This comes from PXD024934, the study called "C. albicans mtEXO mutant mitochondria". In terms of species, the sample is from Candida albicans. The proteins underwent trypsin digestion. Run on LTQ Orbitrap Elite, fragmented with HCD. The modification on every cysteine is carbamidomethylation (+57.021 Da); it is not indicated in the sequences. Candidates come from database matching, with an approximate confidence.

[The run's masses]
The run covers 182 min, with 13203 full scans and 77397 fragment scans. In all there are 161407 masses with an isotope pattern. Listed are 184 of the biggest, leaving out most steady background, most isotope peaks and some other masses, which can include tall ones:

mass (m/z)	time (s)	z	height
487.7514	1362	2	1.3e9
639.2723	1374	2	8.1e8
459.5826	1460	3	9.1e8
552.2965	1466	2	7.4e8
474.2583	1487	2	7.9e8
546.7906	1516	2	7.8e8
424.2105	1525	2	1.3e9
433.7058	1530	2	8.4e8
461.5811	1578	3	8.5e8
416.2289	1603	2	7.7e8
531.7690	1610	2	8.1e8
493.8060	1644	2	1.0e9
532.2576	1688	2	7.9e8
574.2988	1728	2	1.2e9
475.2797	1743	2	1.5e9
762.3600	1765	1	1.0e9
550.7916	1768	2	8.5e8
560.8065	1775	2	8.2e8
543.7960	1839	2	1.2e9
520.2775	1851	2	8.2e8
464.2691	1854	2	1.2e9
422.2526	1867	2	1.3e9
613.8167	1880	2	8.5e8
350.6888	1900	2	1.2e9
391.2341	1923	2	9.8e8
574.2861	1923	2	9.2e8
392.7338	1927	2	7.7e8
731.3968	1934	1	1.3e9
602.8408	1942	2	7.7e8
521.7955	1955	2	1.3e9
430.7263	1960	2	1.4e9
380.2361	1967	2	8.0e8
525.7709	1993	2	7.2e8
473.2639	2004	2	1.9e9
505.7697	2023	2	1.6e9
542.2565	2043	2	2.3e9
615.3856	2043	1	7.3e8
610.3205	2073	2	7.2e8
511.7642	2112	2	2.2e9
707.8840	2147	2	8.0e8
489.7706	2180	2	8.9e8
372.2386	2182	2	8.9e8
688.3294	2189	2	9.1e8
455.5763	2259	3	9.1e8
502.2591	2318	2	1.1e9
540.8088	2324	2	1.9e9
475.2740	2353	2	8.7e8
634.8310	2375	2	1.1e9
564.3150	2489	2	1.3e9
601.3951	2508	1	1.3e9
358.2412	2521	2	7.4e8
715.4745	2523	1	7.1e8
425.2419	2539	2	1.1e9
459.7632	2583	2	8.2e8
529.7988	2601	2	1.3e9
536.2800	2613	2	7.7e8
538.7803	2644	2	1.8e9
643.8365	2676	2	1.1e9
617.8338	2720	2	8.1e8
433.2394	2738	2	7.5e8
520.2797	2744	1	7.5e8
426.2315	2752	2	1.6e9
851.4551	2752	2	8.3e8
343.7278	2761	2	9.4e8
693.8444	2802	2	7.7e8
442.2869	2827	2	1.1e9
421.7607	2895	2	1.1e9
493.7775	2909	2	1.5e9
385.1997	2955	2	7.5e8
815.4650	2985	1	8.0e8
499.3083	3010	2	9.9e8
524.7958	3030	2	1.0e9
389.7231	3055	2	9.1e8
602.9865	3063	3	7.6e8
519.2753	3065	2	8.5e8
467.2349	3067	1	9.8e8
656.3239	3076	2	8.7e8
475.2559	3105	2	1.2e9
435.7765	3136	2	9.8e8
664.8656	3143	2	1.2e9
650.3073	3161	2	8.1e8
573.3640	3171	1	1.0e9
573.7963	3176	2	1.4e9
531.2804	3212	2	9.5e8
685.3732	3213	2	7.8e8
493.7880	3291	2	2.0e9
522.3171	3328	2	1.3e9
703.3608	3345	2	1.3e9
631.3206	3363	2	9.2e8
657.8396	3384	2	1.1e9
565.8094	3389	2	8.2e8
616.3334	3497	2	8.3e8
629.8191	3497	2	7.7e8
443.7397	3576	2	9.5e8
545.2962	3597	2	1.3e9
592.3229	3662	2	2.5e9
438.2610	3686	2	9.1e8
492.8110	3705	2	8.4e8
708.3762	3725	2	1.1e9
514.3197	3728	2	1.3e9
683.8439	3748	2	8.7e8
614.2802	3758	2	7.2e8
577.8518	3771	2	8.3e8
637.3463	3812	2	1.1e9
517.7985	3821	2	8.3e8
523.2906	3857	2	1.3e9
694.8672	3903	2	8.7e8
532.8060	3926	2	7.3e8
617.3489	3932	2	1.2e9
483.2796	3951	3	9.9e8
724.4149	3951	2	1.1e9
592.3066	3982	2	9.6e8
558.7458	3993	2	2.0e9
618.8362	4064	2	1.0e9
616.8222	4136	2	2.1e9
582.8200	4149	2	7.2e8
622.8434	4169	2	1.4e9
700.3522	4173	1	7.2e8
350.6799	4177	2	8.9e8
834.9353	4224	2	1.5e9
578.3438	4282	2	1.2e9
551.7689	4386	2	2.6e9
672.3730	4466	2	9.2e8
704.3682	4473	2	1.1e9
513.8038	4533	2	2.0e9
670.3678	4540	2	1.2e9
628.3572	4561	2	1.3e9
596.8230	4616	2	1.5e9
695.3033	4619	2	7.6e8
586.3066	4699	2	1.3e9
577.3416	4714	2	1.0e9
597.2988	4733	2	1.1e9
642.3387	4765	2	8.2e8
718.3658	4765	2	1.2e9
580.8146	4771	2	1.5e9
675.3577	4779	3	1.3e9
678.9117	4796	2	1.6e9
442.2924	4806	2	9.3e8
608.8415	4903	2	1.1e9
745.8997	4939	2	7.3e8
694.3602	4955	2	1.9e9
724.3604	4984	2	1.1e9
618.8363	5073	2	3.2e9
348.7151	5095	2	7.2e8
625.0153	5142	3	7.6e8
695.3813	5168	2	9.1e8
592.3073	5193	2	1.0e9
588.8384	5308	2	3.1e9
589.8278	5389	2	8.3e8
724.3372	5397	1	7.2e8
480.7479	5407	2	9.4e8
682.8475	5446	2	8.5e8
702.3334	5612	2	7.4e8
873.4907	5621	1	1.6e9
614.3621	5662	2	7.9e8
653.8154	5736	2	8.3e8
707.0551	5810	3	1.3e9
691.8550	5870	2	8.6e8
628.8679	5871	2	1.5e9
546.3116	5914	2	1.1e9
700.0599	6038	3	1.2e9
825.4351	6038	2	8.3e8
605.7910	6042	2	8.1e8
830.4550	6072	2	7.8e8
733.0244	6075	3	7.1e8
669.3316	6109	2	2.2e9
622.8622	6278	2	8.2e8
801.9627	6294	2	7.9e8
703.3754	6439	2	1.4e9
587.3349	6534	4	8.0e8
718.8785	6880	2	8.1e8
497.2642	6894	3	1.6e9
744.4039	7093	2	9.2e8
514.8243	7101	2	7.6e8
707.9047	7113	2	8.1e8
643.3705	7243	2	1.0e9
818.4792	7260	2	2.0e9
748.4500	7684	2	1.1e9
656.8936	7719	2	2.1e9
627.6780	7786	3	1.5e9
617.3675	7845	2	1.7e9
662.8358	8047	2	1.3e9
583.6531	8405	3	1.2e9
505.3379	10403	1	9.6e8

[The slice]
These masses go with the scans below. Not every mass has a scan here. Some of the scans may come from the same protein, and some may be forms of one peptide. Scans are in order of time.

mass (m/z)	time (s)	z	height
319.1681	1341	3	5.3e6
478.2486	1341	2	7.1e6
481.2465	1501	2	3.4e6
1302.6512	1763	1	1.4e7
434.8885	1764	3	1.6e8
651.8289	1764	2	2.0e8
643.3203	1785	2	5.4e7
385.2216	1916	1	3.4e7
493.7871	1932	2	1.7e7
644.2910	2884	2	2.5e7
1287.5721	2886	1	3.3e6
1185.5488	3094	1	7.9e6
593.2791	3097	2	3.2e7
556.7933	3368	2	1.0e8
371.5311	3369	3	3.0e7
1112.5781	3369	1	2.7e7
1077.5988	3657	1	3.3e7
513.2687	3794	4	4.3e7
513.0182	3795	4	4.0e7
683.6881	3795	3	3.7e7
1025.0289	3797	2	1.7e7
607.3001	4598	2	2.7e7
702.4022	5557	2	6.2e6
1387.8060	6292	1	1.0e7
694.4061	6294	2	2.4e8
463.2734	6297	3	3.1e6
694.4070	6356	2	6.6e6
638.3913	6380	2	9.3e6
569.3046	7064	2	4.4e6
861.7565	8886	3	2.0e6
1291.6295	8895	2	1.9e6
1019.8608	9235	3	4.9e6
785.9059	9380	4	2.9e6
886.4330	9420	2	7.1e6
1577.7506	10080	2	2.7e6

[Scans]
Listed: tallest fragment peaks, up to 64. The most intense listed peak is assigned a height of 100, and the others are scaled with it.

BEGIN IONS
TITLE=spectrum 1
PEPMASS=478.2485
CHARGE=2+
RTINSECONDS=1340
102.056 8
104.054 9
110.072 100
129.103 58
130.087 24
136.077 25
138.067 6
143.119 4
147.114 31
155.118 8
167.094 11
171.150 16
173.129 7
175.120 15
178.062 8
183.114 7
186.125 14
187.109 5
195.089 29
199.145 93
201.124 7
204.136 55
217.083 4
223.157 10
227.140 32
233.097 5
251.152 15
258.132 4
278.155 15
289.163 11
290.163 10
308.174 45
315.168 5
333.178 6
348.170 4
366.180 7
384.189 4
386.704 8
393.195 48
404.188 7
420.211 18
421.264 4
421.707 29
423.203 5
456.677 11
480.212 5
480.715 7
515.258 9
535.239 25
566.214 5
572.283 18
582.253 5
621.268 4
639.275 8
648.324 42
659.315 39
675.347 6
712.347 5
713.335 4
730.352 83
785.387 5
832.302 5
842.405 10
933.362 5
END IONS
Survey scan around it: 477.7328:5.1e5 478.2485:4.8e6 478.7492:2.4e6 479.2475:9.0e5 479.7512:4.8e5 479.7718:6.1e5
Call: LGHLDSEGK - high
From: Uncharacterized protein (FOB64_003662, A0A8H6F3W9)
What each peak is: {"imm(E)": 102.056, "imm(H)": 110.072, "y1-H2O": 129.103, "y1-NH3": 130.087, "a2": 143.119, "y1": 147.114, "GH-CO internal": 167.094, "y2-H2O": 186.125, "y2-NH3": 187.109, "GH internal": 195.089, "y2": 204.136, "SE internal": 217.083, "HL-CO internal": 223.157, "HL internal": 251.152, "b3-H2O": 290.163, "b3": 308.174, "y3-H2O": 315.168, "y3": 333.178, "HLD internal": 366.180, "y7-H2O++": 384.189, "y7++": 393.195, "y4": 420.211, "y8++": 421.707, "GHLD internal": 423.203, "y5": 535.239, "y6": 648.324, "y7": 785.387, "y8": 842.405}

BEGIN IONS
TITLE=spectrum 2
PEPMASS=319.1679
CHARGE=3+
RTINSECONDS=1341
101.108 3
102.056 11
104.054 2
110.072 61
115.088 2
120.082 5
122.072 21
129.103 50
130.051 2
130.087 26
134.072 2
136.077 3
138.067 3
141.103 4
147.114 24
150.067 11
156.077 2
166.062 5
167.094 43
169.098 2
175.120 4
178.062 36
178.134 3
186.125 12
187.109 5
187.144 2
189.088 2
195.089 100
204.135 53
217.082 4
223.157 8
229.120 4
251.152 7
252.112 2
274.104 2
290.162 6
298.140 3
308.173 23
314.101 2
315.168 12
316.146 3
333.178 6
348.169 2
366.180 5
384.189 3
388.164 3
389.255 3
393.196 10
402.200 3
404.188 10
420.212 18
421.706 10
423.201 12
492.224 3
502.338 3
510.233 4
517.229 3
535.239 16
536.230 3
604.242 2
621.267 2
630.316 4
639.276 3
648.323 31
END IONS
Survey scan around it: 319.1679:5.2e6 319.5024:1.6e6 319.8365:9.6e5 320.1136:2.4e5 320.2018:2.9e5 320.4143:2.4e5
Same neutral mass as scan 1, in a different charge state and at about the same time. Shared peaks include that scan's y1, y2, y3, y4, y5, y6, y7++ and y8++.
Call: LGHLDSEGK - high
From: Uncharacterized protein (FOB64_003662, A0A8H6F3W9)
What each peak is: {"imm(K)": 101.108, "imm(E)": 102.056, "imm(H)": 110.072, "y1-H2O": 129.103, "y1-NH3": 130.087, "y1": 147.114, "y3++": 167.094, "y2-H2O": 186.125, "y2-NH3": 187.109, "SE-CO internal": 189.088, "GH internal": 195.089, "y2": 204.135, "SE internal": 217.082, "HL-CO internal": 223.157, "LD internal": 229.120, "HL internal": 251.152, "SEG internal": 274.104, "b3-H2O": 290.162, "b3": 308.173, "y3-H2O": 315.168, "y3": 333.178, "HLD internal": 366.180, "y7-H2O++": 384.189, "y7++": 393.196, "y4-H2O": 402.200, "y4": 420.212, "y8++": 421.706, "GHLD internal": 423.201, "y5-H2O": 517.229, "y5": 535.239, "y6-H2O": 630.316, "y6": 648.323}

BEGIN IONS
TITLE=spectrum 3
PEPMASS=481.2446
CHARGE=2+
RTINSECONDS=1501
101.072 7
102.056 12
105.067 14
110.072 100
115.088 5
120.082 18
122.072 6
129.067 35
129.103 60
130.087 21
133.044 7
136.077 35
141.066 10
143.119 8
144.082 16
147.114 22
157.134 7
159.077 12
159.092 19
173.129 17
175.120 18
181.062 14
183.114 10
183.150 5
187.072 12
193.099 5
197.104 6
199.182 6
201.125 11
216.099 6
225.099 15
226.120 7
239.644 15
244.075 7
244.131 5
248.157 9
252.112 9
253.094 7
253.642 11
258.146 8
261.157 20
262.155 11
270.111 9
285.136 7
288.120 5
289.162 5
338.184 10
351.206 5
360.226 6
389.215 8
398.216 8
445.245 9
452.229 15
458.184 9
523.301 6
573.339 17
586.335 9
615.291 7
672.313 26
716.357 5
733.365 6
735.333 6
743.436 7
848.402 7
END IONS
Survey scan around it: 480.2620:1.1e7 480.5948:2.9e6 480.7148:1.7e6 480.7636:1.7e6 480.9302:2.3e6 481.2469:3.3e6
Call: LDNCVVNK - fairly high
From: non-specific serine/threonine protein kinase (RTK1, A0A1D8PK98)
What each peak is: {"y1-H2O": 129.103, "y1-NH3": 130.087, "imm(C(cam))": 133.044, "y1": 147.114, "a2": 201.125, "y2-NH3": 244.131, "y2": 261.157, "y3": 360.226, "y6": 733.365, "y7": 848.402}

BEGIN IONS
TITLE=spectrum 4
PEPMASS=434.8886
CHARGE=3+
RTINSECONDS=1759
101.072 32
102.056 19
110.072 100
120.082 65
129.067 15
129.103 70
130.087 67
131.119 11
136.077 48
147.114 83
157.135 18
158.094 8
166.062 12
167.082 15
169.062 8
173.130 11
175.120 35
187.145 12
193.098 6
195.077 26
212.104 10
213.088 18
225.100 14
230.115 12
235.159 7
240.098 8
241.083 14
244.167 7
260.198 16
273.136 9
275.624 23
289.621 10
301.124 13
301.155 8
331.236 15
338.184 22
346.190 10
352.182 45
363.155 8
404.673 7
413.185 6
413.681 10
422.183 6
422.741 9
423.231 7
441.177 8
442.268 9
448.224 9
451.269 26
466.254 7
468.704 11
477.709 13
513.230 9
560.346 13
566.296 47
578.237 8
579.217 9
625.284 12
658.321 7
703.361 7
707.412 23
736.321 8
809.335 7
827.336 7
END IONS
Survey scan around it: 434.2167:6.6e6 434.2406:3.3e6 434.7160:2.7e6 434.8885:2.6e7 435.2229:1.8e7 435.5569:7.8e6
Call: QENSHFTQAIK - high
From: a variant or close relative of Uncharacterized protein (FOB64_003662, A0A8H6F3W9)
What each peak is: {"a1": 101.072, "imm(E)": 102.056, "imm(H)": 110.072, "imm(F)": 120.082, "y1-H2O": 129.103, "y1-NH3": 130.087, "y1": 147.114, "SH internal": 225.100, "a2": 230.115, "b2-H2O": 240.098, "b2-NH3": 241.083, "y2": 260.198, "b5-H2O++": 289.621, "TQA internal": 301.155, "y3": 331.236, "b6-H2O++": 363.155, "b7-H2O++": 413.681, "y7++": 422.741, "b4-H2O": 441.177, "y4-NH3": 442.268, "FTQA internal": 448.224, "y8++": 466.254, "b8-H2O++": 477.709, "b9-H2O++": 513.230, "y5": 560.346, "b5-H2O": 578.237, "b5-NH3": 579.217, "y6": 707.412, "b7-NH3": 827.336}

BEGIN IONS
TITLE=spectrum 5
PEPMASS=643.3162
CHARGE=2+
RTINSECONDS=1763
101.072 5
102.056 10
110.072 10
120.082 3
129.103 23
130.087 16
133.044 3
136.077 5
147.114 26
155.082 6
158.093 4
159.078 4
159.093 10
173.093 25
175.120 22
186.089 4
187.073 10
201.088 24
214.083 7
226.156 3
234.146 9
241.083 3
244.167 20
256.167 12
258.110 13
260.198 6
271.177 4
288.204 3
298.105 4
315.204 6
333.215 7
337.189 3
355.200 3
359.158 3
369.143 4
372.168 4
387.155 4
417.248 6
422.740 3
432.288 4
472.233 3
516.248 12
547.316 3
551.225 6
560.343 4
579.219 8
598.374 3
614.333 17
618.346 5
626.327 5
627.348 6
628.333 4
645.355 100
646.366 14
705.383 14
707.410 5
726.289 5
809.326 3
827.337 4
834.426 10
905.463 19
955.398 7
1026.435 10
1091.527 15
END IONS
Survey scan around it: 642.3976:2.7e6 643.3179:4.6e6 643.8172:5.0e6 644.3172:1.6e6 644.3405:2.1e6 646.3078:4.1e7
Relative to scan 4, the neutral mass is about 17.03 Da lighter. Shared peaks include scan 4's y1, y2, y5, y6 and y7++.
Call: [Gln->pyro-Glu]-QENSHFTQAIK - high
From: a variant or close relative of Uncharacterized protein (FOB64_003662, A0A8H6F3W9)
What each peak is: {"imm(Q)": 101.072, "imm(E)": 102.056, "imm(H)": 110.072, "imm(F)": 120.082, "y1-H2O": 129.103, "y1-NH3": 130.087, "y1": 147.114, "b2": 241.083, "y2": 260.198, "y7++": 422.740, "a5": 551.225, "y5": 560.343, "b5": 579.219, "y6": 707.410, "b6": 726.289, "b7-H2O": 809.326, "b7": 827.337, "b8": 955.398, "b9": 1026.435}

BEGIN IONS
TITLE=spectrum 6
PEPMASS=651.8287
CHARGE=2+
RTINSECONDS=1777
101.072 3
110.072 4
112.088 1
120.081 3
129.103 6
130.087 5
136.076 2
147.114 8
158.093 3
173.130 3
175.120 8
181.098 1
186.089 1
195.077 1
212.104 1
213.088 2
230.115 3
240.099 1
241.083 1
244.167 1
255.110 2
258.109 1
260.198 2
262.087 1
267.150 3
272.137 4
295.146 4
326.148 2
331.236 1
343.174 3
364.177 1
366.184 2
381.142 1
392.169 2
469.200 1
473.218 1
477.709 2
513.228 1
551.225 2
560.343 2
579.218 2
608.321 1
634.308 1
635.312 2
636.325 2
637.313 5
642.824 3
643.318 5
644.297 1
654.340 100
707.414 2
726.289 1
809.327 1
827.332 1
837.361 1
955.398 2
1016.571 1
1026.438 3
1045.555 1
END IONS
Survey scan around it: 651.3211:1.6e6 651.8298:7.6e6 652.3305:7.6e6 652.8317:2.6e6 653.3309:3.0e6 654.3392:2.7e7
The same neutral mass as scan 4, in a different charge state and at about the same time. Recurring here: that scan's y1, y2, y3, y5 and y6.
Call: QENSHFTQAIK - high
From: a variant or close relative of Uncharacterized protein (FOB64_003662, A0A8H6F3W9)
What each peak is: {"a1": 101.072, "imm(H)": 110.072, "imm(F)": 120.081, "y1-H2O": 129.103, "y1-NH3": 130.087, "y1": 147.114, "a2": 230.115, "b2-H2O": 240.099, "b2-NH3": 241.083, "b2": 258.109, "y2": 260.198, "y3": 331.236, "SHFT internal": 473.218, "b8-H2O++": 477.709, "b9-H2O++": 513.228, "y5": 560.343, "b5-NH3": 579.218, "prec-H2O++": 642.824, "prec-NH3++": 643.318, "y6": 707.414, "b6-NH3": 726.289, "b7-NH3": 827.332, "b8-NH3": 955.398, "b9-NH3": 1026.438, "y9": 1045.555}

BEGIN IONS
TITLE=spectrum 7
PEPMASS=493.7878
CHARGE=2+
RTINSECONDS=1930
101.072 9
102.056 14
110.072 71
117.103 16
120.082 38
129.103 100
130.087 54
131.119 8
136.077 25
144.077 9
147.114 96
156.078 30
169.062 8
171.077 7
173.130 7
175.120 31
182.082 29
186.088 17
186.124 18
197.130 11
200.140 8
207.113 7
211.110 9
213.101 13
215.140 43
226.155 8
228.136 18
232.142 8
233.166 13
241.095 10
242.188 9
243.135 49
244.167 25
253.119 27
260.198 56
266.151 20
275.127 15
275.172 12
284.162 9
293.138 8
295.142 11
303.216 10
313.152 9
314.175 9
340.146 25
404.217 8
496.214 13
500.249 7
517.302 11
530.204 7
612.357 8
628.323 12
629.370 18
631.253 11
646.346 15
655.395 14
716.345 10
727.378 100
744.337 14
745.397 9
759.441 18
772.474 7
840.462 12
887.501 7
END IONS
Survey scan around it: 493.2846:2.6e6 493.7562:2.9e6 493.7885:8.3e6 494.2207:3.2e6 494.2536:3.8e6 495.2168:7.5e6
Call: VQIRDDLK - high
From: Uncharacterized protein (FOB64_003662, A0A8H6F3W9)
What each peak is: {"imm(Q)": 101.072, "y1-H2O": 129.103, "y1-NH3": 130.087, "y1": 147.114, "a2": 200.140, "b2-NH3": 211.110, "b2": 228.136, "y2-H2O": 242.188, "y2": 260.198, "IRDD internal": 500.249, "b6": 727.378, "y6": 759.441, "b7": 840.462, "y7": 887.501}

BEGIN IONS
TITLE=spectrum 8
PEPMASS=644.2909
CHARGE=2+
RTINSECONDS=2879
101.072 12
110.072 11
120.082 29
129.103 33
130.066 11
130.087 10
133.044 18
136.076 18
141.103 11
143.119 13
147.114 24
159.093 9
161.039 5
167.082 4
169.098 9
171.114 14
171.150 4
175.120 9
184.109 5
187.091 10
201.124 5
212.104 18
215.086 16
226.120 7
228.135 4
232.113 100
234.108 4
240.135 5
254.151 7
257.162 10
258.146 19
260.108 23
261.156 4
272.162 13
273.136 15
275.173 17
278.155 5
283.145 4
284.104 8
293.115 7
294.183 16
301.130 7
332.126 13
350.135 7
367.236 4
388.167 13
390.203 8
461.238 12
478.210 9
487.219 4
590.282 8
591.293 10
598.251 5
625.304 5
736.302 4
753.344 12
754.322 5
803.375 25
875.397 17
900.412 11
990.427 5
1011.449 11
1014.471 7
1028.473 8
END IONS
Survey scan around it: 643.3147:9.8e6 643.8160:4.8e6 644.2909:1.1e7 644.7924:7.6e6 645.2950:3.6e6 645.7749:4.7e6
Call: CVQFYEADQK - high
From: Uncharacterized protein (FOB64_003662, A0A8H6F3W9)
What each peak is: {"imm(Q)": 101.072, "imm(F)": 120.082, "y1-H2O": 129.103, "y1-NH3": 130.087, "a1": 133.044, "imm(Y)": 136.076, "y1": 147.114, "VQ internal": 228.135, "a2": 232.113, "y2-H2O": 257.162, "y2-NH3": 258.146, "b2": 260.108, "y2": 275.173, "YE internal": 293.115, "b3": 388.167, "y3": 390.203, "y4": 461.238, "y5": 590.282, "y6": 753.344, "y7": 900.412, "y8-NH3": 1011.449, "y8": 1028.473}

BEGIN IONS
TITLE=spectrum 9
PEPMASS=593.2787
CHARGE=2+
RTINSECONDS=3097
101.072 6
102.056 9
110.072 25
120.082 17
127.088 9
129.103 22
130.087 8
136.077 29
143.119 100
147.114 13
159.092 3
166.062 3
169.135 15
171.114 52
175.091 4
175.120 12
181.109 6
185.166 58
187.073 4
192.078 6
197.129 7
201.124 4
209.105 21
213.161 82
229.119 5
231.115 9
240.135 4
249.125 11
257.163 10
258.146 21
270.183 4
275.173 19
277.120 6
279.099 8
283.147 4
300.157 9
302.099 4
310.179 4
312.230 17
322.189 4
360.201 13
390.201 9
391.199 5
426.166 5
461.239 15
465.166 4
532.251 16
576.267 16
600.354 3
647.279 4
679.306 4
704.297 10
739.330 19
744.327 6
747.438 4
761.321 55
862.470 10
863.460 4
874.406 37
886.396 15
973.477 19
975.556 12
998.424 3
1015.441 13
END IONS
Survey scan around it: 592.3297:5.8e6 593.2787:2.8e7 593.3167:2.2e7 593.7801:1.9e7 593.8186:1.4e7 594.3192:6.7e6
Call: AVEFYDADQK - high
From: a variant or close relative of Uncharacterized protein (FOB64_003662, A0A8H6F3W9)
What each peak is: {"imm(Q)": 101.072, "imm(E)": 102.056, "imm(F)": 120.082, "y1-H2O": 129.103, "y1-NH3": 130.087, "imm(Y)": 136.077, "a2": 143.119, "y1": 147.114, "b2": 171.114, "y2-H2O": 257.163, "y2-NH3": 258.146, "y2": 275.173, "b3": 300.157, "DAD internal": 302.099, "y3": 390.201, "FYD internal": 426.166, "y4": 461.239, "YDAD internal": 465.166, "y5": 576.267, "y6": 739.330, "y7": 886.396, "y8-NH3": 998.424, "y8": 1015.441}
Likely also present: VLVLGGDGDNAR (2+), giving y1 175.120, b2 213.161, b3 312.230, y3 360.201, y5 532.251, y6 647.279, y7 704.297, y8 761.321, y9 874.406, y10 973.477

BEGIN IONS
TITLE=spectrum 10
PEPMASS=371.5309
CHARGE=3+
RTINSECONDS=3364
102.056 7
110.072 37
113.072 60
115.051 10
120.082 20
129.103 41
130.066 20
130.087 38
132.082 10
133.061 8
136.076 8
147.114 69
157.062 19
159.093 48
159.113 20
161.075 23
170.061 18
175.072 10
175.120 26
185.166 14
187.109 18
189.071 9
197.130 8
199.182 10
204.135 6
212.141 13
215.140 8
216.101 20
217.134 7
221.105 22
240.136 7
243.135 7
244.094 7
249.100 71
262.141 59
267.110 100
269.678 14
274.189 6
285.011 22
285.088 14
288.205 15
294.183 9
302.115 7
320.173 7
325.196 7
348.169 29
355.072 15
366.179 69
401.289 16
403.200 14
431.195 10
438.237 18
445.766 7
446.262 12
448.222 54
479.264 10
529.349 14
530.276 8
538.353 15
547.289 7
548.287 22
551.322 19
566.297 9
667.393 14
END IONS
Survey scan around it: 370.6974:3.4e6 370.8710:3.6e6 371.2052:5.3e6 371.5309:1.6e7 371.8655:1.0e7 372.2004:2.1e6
Call: EHVLSVWDK - high
From: Uncharacterized protein (FOB64_003662, A0A8H6F3W9)
What each peak is: {"a1": 102.056, "imm(H)": 110.072, "y1-H2O": 129.103, "y1-NH3": 130.087, "y1": 147.114, "imm(W)": 159.093, "SV-CO internal": 159.113, "SV internal": 187.109, "y3-NH3++": 216.101, "b4++": 240.136, "b2-H2O": 249.100, "y2": 262.141, "b2": 267.110, "WD internal": 302.115, "b3-H2O": 348.169, "b3": 366.179, "y3-NH3": 431.195, "y3": 448.222, "b4": 479.264, "y4": 547.289, "b5-H2O": 548.287, "b5": 566.297}

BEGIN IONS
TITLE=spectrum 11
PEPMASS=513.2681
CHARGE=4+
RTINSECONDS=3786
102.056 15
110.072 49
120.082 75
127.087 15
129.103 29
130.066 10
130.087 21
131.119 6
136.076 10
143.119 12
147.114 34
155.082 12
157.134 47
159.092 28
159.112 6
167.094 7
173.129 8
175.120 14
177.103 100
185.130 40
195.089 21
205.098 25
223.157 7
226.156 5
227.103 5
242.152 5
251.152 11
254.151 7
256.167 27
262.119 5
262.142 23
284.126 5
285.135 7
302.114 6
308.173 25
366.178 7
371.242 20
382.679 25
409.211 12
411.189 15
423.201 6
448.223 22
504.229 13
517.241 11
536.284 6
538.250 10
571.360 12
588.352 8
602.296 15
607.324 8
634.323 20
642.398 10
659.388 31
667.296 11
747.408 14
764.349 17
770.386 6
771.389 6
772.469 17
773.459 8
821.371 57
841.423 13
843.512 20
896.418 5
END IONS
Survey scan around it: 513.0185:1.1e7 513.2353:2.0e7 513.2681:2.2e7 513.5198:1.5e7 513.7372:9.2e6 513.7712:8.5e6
Call: LGHLDSEGKEHVLSVWDK selected as M+1 - fairly high
From: Uncharacterized protein (FOB64_003662, A0A8H6F3W9)
What each peak is: {"imm(E)": 102.056, "imm(H)": 110.072, "y1-H2O": 129.103, "y1-NH3": 130.087, "a2": 143.119, "y1": 147.114, "imm(W)": 159.092, "y2": 262.142, "b3": 308.173, "HLD internal": 366.178, "GHLD internal": 423.201, "y3": 448.223, "b5": 536.284, "b11++": 602.296, "y5": 634.323, "y6": 747.408}

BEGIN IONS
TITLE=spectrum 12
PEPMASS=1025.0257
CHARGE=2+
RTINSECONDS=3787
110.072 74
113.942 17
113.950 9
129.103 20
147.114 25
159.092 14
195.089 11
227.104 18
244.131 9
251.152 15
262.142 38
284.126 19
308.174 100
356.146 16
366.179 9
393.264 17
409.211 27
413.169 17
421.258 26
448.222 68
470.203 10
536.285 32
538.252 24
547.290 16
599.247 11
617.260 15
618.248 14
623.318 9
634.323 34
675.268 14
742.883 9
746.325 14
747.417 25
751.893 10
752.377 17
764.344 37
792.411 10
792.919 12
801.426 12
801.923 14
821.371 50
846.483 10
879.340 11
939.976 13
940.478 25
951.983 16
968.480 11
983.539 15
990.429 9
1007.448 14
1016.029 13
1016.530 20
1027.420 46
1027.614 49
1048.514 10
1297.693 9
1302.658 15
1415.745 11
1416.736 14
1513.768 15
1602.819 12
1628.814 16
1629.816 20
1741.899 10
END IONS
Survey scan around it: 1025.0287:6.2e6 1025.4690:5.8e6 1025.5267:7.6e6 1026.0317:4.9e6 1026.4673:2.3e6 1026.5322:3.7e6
Compared with scan 10, this peptide measures about 936.47 Da heavier. Shared peaks include that scan's y1, y2, y3 and y4. Shifted by that mass: that scan's b3 to 1302.658 (b12 here), b4 to 1415.745 (b13 here).
Call: LGHLDSEGKEHVLSVWDK - high
From: Uncharacterized protein (FOB64_003662, A0A8H6F3W9)
What each peak is: {"imm(H)": 110.072, "y1-H2O": 129.103, "y1": 147.114, "imm(W)": 159.092, "GH internal": 195.089, "y2-H2O": 244.131, "HL internal": 251.152, "y2": 262.142, "b3": 308.174, "HLD internal": 366.179, "a4": 393.264, "b4": 421.258, "y3": 448.222, "b5": 536.285, "y4": 547.290, "b6": 623.318, "y5": 634.323, "b14-H2O++": 742.883, "y6": 747.417, "b14++": 751.893, "b7": 752.377, "b15-H2O++": 792.411, "b15-NH3++": 792.919, "b15++": 801.426, "b15++ 13C": 801.923, "y7": 846.483, "y16++": 939.976, "y16++ 13C": 940.478, "b17++": 951.983, "y17++": 968.480, "y8": 983.539, "prec-H2O++": 1016.029, "prec-NH3++": 1016.530, "b10-H2O": 1048.514, "y11": 1297.693, "b12": 1302.658, "b13": 1415.745, "b13 13C": 1416.736, "y13": 1513.768, "y14": 1628.814, "y14 13C": 1629.816, "y15": 1741.899}

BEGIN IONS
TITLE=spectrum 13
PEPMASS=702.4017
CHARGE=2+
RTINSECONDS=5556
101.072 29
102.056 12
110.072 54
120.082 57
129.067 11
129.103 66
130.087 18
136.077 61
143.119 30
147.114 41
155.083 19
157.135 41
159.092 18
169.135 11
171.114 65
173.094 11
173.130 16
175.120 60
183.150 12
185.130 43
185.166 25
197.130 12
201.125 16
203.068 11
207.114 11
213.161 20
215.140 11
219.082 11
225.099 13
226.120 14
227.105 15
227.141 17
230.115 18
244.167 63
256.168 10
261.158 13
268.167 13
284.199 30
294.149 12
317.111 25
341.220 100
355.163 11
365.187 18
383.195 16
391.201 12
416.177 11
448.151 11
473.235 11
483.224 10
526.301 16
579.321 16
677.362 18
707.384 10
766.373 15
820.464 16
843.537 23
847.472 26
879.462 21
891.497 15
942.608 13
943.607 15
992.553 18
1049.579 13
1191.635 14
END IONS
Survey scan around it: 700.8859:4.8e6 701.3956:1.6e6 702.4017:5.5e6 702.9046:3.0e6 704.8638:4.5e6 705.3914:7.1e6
Call: VALATQLQTLAM[Oxidation]K - high
From: Uncharacterized protein (FOB64_003662, A0A8H6F3W9)
What each peak is: {"imm(Q)": 101.072, "y1-H2O": 129.103, "y1-NH3": 130.087, "a2": 143.119, "y1": 147.114, "b2": 171.114, "b3": 284.199, "y2": 294.149, "y3": 365.187, "y5": 579.321, "y6": 707.384, "y7": 820.464, "y9": 1049.579}

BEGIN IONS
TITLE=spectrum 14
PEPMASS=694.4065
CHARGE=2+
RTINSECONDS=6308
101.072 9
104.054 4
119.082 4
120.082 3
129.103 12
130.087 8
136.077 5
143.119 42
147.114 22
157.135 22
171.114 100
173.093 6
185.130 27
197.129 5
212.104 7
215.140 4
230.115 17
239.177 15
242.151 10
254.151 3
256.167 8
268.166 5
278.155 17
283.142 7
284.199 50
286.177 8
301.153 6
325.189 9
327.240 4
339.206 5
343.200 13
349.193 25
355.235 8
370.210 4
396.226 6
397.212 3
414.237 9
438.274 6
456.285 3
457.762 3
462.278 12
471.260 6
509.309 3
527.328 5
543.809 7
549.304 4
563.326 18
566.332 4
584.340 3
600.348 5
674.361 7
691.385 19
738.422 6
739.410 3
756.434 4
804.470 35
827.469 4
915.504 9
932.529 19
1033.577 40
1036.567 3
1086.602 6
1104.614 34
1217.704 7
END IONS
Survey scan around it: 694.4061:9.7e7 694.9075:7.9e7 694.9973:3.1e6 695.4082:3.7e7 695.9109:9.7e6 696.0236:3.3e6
Compared with scan 13, this peptide measures about 15.99 Da lighter. The peaks in common include scan 13's b2, b3 and y1. Moved by the same mass: that scan's y2 to 278.155, y3 to 349.193, y5 to 563.326, y6 to 691.385, y7 to 804.470.
Call: VALATQLQTLAMK - high
From: Uncharacterized protein (FOB64_003662, A0A8H6F3W9)
What each peak is: {"imm(Q)": 101.072, "imm(M)": 104.054, "y1-H2O": 129.103, "y1-NH3": 130.087, "a2": 143.119, "y1": 147.114, "AL-CO internal": 157.135, "b2": 171.114, "AT internal": 173.093, "AL internal": 185.130, "TL-H2O internal": 197.129, "TQ-H2O internal": 212.104, "TL internal": 215.140, "TQ internal": 230.115, "QL internal": 242.151, "ALA internal": 256.167, "LAT-H2O internal": 268.166, "y2": 278.155, "ATQ-H2O internal": 283.142, "b3": 284.199, "LAT internal": 286.177, "ATQ internal": 301.153, "TQL-H2O internal": 325.189, "a4": 327.240, "TQL internal": 343.200, "y3": 349.193, "b4": 355.235, "QLQ internal": 370.210, "LATQ internal": 414.237, "b5-H2O": 438.274, "b5": 456.285, "y8-H2O++": 457.762, "y4": 462.278, "TQLQ internal": 471.260, "y10-H2O++": 543.809, "y5": 563.326, "b6-H2O": 566.332, "b6": 584.340, "y11-H2O++": 600.348, "y6-NH3": 674.361, "y6": 691.385, "y7": 804.470, "y8-NH3": 915.504, "y8": 932.529, "y9": 1033.577, "y10-H2O": 1086.602, "y10": 1104.614, "y11": 1217.704}

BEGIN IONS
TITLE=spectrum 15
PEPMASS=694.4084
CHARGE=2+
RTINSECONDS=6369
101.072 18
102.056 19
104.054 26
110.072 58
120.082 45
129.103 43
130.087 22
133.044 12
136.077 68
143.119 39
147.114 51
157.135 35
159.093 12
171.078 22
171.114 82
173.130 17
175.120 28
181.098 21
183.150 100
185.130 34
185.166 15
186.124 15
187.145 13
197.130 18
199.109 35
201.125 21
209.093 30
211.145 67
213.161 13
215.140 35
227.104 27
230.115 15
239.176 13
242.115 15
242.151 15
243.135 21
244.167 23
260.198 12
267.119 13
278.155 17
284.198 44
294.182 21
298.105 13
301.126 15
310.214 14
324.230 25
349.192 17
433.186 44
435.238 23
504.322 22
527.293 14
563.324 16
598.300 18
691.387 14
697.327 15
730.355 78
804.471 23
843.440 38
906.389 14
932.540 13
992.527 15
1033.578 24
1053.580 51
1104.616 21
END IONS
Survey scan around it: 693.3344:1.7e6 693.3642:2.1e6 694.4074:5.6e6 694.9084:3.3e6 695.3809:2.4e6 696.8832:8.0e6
The same precursor as scan 14. The peaks in common include that scan's y1, y2, y3, y5, y6, y7, y9 and y10.
Call: VALATQLQTLAMK - high
From: Uncharacterized protein (FOB64_003662, A0A8H6F3W9)
What each peak is: {"imm(Q)": 101.072, "imm(M)": 104.054, "y1-H2O": 129.103, "y1-NH3": 130.087, "a2": 143.119, "y1": 147.114, "b2": 171.114, "y2": 278.155, "b3": 284.198, "y3": 349.192, "y5": 563.324, "y6": 691.387, "y7": 804.471, "y9": 1033.578, "y10": 1104.616}

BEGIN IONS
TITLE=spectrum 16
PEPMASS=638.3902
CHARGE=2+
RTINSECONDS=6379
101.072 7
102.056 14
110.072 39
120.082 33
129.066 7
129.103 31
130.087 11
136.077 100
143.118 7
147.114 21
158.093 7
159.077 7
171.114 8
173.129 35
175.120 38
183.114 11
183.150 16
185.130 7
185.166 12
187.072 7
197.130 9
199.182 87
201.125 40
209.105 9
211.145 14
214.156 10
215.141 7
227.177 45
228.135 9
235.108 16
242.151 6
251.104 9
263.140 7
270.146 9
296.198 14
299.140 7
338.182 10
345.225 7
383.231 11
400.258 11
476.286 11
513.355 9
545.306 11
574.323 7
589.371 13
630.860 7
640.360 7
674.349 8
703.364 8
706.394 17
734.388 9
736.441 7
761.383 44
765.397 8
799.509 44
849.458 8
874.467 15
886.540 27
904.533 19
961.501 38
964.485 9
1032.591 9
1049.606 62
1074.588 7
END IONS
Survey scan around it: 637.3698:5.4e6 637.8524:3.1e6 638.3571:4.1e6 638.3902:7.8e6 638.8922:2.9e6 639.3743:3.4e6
Call: IIYSPLITSIR - high
From: Rab guanine nucleotide exchange factor SEC2 (SEC2, Q5AL49)
What each peak is: {"imm(Y)": 136.077, "y1-NH3": 158.093, "y1": 175.120, "a2": 199.182, "b2": 227.177, "y7++": 400.258, "y4": 476.286, "b5": 574.323, "y5": 589.371, "y7": 799.509, "y8": 886.540, "y9": 1049.606}
Likely also present: LSISISEAEVAR (2+), giving b2 201.125, y3 345.225, y5 545.306, y6 674.349, y7 761.383, y8 874.467, y9 961.501, y10 1074.588

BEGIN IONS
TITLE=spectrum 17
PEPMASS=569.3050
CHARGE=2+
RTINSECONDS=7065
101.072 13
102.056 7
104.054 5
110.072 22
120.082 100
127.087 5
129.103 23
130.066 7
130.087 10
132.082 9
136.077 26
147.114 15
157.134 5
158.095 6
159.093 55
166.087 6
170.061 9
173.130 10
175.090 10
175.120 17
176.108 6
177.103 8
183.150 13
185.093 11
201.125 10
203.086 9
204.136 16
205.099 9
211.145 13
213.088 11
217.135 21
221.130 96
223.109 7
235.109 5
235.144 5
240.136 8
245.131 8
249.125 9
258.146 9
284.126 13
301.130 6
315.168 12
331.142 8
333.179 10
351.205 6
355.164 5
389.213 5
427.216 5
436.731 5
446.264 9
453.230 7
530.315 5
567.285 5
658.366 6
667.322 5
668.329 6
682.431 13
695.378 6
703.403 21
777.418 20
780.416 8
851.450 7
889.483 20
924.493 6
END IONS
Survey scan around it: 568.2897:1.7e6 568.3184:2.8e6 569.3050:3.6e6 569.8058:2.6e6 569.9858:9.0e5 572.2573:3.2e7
Call: TFWGSLIEGK - high
From: Rab guanine nucleotide exchange factor SEC2 (SEC2, Q5AL49)
What each peak is: {"imm(E)": 102.056, "imm(F)": 120.082, "y1-H2O": 129.103, "y1-NH3": 130.087, "y1": 147.114, "imm(W)": 159.093, "SL-CO internal": 173.130, "SL internal": 201.125, "y2": 204.136, "a2": 221.130, "GSL-H2O internal": 240.136, "b2": 249.125, "GSL internal": 258.146, "y3-H2O": 315.168, "WGS internal": 331.142, "y3": 333.179, "y8-NH3++": 436.731, "y4": 446.264, "y7": 703.403, "y8": 889.483}
Likely also present: LPFPLTDGFK (2+), giving b2 211.145, y3 351.205, y5 567.285, y7 777.418, y8 924.493

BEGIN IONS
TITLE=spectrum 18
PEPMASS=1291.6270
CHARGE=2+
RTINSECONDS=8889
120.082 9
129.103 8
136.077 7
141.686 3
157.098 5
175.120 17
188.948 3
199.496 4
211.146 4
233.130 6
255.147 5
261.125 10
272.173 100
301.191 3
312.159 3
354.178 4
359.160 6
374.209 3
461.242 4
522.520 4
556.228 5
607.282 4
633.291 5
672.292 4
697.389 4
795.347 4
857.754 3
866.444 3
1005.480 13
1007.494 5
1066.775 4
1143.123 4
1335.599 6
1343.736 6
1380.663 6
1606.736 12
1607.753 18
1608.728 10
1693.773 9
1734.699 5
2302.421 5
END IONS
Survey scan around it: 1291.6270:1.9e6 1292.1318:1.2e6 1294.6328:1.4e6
Call: GVVGSDPYLSPEVFEPLGMGYDPR selected as M+1 - fairly high
From: non-specific serine/threonine protein kinase (RTK1, A0A1D8PK98)
What each peak is: {"imm(F)": 120.082, "a2": 129.103, "imm(Y)": 136.077, "b2": 157.098, "y1": 175.120, "PL internal": 211.146, "PY-CO internal": 233.130, "y2-NH3": 255.147, "PY internal": 261.125, "y2": 272.173, "PYL internal": 374.209, "PYLS internal": 461.242, "y5": 607.282, "y7": 795.347, "y9": 1005.480, "y12": 1380.663, "y14": 1606.736, "y14 13C": 1607.753, "y15": 1693.773}

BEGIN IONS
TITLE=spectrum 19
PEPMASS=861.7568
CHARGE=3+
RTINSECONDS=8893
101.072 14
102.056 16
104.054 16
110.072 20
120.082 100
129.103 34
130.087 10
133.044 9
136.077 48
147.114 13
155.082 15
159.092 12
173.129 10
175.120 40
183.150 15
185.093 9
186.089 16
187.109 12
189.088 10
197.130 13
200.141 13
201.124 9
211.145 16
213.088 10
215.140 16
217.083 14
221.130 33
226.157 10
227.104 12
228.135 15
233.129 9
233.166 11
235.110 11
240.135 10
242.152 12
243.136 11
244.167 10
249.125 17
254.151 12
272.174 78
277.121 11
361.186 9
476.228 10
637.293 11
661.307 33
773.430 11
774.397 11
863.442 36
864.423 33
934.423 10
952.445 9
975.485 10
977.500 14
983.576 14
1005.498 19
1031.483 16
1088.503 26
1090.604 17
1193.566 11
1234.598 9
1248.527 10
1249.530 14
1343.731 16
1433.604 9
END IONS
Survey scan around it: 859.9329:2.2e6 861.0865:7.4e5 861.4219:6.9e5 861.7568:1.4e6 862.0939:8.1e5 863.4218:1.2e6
Call: GVVGSDPYLSPEVFEPLGMGYDPR selected as M+2 - very low
From: non-specific serine/threonine protein kinase (RTK1, A0A1D8PK98), if the peptide is right
What each peak is: {"imm(E)": 102.056, "imm(M)": 104.054, "imm(F)": 120.082, "a2": 129.103, "imm(Y)": 136.077, "y1": 175.120, "y2": 272.174, "b10": 975.485, "y9": 1005.498}

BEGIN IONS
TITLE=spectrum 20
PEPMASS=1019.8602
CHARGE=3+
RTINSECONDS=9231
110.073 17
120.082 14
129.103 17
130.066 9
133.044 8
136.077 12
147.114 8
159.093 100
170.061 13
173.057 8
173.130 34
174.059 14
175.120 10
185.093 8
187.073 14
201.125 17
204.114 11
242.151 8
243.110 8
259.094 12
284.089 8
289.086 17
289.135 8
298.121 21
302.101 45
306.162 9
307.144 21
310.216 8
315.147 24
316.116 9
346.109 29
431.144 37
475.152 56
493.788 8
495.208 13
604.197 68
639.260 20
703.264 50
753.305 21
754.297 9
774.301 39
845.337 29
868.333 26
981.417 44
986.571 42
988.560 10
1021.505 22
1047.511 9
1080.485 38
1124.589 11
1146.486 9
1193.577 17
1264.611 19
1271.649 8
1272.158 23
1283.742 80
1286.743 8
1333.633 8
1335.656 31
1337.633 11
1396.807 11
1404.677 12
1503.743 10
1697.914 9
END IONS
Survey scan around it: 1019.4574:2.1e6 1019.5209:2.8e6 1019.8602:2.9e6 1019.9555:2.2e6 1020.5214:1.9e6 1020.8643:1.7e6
Call: SIWQSEIENCIHYIPSLPATTTLLNR selected as M+1 - medium or SIWQSEIEN[Deamidated]CIHYIPSLPATTTLLNR - very low
From: Rab guanine nucleotide exchange factor SEC2 (SEC2, Q5AL49), if the peptide is right
What each peak is, taking the likeliest candidate: {"imm(H)": 110.073, "imm(C(cam))": 133.044, "imm(Y)": 136.077, "imm(W)": 159.093, "a2": 173.130, "y1": 175.120, "b2": 201.125, "y9++": 493.788, "y9": 986.571, "y22++": 1271.649, "y22++ 13C": 1272.158, "y12": 1283.742}

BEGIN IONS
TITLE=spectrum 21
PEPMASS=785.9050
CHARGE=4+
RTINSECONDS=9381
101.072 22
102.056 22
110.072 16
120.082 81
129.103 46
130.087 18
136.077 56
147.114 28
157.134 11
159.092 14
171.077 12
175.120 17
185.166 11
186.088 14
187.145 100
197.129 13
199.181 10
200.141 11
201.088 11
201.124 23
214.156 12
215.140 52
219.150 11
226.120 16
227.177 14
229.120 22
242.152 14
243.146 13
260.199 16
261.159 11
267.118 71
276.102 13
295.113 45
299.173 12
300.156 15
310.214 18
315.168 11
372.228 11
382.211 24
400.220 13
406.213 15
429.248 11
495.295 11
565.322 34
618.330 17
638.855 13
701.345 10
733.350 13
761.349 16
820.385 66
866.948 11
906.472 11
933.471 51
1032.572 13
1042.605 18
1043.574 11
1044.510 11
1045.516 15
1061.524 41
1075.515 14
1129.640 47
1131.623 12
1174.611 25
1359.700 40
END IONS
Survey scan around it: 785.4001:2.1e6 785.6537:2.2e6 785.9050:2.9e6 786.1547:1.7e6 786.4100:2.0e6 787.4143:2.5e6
Call: N[Deamidated]IFTSSSSSSSLNEDNVIKSTSSHRTILK - low or NIFTSSSSSSSLNEDNVIKSTSSHRTILK selected as M+1 - very low
From: non-specific serine/threonine protein kinase (RTK1, A0A1D8PK98), if the peptide is right
What each peak is, taking the likeliest candidate: {"imm(E)": 102.056, "imm(H)": 110.072, "imm(F)": 120.082, "y1-H2O": 129.103, "y1-NH3": 130.087, "y1": 147.114, "y3++": 187.145, "a2": 201.124, "b2": 229.120, "y2": 260.199, "SLN internal": 315.168, "y10++": 565.322, "y9": 1042.605, "y10": 1129.640}

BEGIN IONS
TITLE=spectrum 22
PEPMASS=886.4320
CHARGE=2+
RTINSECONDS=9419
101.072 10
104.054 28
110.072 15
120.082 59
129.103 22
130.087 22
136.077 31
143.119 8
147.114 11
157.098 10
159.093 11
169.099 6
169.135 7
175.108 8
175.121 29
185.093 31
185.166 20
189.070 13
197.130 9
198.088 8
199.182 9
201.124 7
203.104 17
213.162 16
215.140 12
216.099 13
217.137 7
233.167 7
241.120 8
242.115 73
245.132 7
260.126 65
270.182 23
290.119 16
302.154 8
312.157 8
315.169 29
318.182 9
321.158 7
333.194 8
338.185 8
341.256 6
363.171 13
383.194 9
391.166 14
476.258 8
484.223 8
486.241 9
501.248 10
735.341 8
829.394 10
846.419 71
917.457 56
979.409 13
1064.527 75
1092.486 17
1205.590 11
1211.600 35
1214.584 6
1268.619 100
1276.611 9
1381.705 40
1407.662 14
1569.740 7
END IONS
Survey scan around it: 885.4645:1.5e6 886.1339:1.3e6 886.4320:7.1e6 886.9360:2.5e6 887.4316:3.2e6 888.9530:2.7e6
Call: TTGMLGFFAPTFYYR - high
From: Uncharacterized protein (FOB64_003662, A0A8H6F3W9)
What each peak is: {"imm(M)": 104.054, "imm(F)": 120.082, "imm(Y)": 136.077, "AP internal": 169.099, "a2": 175.108, "y1": 175.121, "b2-H2O": 185.093, "GM internal": 189.070, "b2": 203.104, "ML-CO internal": 217.137, "b3-H2O": 242.115, "ML internal": 245.132, "b3": 260.126, "TGM internal": 290.119, "GML internal": 302.154, "LGF internal": 318.182, "y2-NH3": 321.158, "y2": 338.185, "a4": 363.171, "b4": 391.166, "y3-NH3": 484.223, "b5-H2O": 486.241, "y3": 501.248, "y6-NH3": 829.394, "y6": 846.419, "y7": 917.457, "y8": 1064.527, "y9": 1211.600, "y10": 1268.619, "y11": 1381.705}

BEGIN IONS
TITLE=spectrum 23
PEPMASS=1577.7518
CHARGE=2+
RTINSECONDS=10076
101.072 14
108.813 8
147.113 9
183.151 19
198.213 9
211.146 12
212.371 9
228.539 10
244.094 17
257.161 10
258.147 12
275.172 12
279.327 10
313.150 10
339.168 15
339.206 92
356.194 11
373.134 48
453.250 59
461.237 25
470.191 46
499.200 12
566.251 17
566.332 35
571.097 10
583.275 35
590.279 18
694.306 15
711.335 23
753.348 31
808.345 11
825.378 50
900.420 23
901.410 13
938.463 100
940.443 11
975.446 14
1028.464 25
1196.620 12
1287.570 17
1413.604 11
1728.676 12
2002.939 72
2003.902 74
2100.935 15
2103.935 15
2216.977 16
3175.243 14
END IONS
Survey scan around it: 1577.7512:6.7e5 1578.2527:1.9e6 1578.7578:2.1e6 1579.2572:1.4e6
Compared with scan 8, the neutral mass is about 1866.92 Da heavier. Recurring here: that scan's y1, y2, y4, y5, y6, y7 and y8.
Call: [Acetyl]-SENPLQNILTPSQFQQCVQFYEADQK - high
From: Uncharacterized protein (FOB64_003662, A0A8H6F3W9)
What each peak is: {"imm(Q)": 101.072, "y1": 147.113, "PL-CO internal": 183.151, "PL internal": 211.146, "EN internal": 244.094, "y2-H2O": 257.161, "y2-NH3": 258.147, "y2": 275.172, "PSQ internal": 313.150, "PLQ internal": 339.206, "LQN internal": 356.194, "b3": 373.134, "NPLQ internal": 453.250, "y4": 461.237, "b4": 470.191, "b5-NH3": 566.251, "PLQNI internal": 566.332, "b5": 583.275, "y5": 590.279, "b6-NH3": 694.306, "b6": 711.335, "y6": 753.348, "b7-NH3": 808.345, "b7": 825.378, "y7": 900.420, "y14-NH3++": 901.410, "b8": 938.463, "y8": 1028.464, "y10": 1287.570, "y17": 2103.935}

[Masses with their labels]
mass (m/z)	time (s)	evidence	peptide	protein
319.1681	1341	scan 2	LGHLDSEGK	Uncharacterized protein (A0A8H6F3W9)
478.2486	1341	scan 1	LGHLDSEGK	Uncharacterized protein (A0A8H6F3W9)
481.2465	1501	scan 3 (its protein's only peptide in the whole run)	LDNCVVNK	RTK1 (rests on one peptide)
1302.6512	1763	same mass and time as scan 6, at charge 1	QENSHFTQAIK	a variant or close relative of Uncharacterized protein (A0A8H6F3W9)
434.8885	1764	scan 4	QENSHFTQAIK	a variant or close relative of Uncharacterized protein (A0A8H6F3W9)
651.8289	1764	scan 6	QENSHFTQAIK	a variant or close relative of Uncharacterized protein (A0A8H6F3W9)
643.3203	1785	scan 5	[Gln->pyro-Glu]-QENSHFTQAIK	a variant or close relative of Uncharacterized protein (A0A8H6F3W9)
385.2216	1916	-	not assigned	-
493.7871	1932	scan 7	VQIRDDLK	Uncharacterized protein (A0A8H6F3W9)
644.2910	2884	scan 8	CVQFYEADQK	Uncharacterized protein (A0A8H6F3W9)
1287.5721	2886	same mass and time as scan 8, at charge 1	CVQFYEADQK	Uncharacterized protein (A0A8H6F3W9)
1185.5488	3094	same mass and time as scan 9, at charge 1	AVEFYDADQK	a variant or close relative of Uncharacterized protein (A0A8H6F3W9)
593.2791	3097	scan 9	AVEFYDADQK	a variant or close relative of Uncharacterized protein (A0A8H6F3W9)
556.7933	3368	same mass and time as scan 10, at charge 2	EHVLSVWDK	Uncharacterized protein (A0A8H6F3W9)
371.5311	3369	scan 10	EHVLSVWDK	Uncharacterized protein (A0A8H6F3W9)
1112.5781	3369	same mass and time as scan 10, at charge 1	EHVLSVWDK	Uncharacterized protein (A0A8H6F3W9)
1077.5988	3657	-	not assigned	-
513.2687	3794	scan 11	LGHLDSEGKEHVLSVWDK selected as M+1	Uncharacterized protein (A0A8H6F3W9)
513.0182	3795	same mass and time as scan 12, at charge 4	LGHLDSEGKEHVLSVWDK	Uncharacterized protein (A0A8H6F3W9)
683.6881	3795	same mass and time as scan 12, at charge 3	LGHLDSEGKEHVLSVWDK	Uncharacterized protein (A0A8H6F3W9)
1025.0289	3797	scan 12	LGHLDSEGKEHVLSVWDK	Uncharacterized protein (A0A8H6F3W9)
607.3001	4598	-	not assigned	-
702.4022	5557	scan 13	VALATQLQTLAM[Oxidation]K	Uncharacterized protein (A0A8H6F3W9)
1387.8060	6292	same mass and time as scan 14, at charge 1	VALATQLQTLAMK	Uncharacterized protein (A0A8H6F3W9)
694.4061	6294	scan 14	VALATQLQTLAMK	Uncharacterized protein (A0A8H6F3W9)
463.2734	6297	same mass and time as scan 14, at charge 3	VALATQLQTLAMK	Uncharacterized protein (A0A8H6F3W9)
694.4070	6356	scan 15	VALATQLQTLAMK	Uncharacterized protein (A0A8H6F3W9)
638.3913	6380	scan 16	IIYSPLITSIR	SEC2
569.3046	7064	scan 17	TFWGSLIEGK	SEC2
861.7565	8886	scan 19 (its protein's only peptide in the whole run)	GVVGSDPYLSPEVFEPLGMGYDPR selected as M+2 (only a guess)	RTK1, if the peptide is right (rests on one peptide)
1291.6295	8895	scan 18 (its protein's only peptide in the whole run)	GVVGSDPYLSPEVFEPLGMGYDPR selected as M+1	RTK1 (rests on one peptide)
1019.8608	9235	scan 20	SIWQSEIENCIHYIPSLPATTTLLNR selected as M+1 (uncertain)	SEC2, if the peptide is right
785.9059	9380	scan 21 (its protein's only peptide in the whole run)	N[Deamidated]IFTSSSSSSSLNEDNVIKSTSSHRTILK (only a guess)	RTK1, if the peptide is right (rests on one peptide)
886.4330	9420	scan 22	TTGMLGFFAPTFYYR	Uncharacterized protein (A0A8H6F3W9)
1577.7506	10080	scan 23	[Acetyl]-SENPLQNILTPSQFQQCVQFYEADQK	Uncharacterized protein (A0A8H6F3W9)

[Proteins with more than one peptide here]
- Scans 1, 2, 4, 5, 6, 7, 8, 9, 10, 11, 12, 13, 14, 15, 22 and 23: 10 peptides of Uncharacterized protein (FOB64_003662, A0A8H6F3W9) or of its close relatives.
- Scans 3 and 18: 2 peptides of non-specific serine/threonine protein kinase (RTK1, A0A1D8PK98). These scans cover residues 317-324 and 367-390 of its 585 residues. Scans 19 and 21 may belong here too.
- Scans 16 and 17: 2 peptides of Rab guanine nucleotide exchange factor SEC2 (SEC2, Q5AL49). These scans cover residues 220-230 and 298-307 of its 751 residues. Scan 20 may belong here too.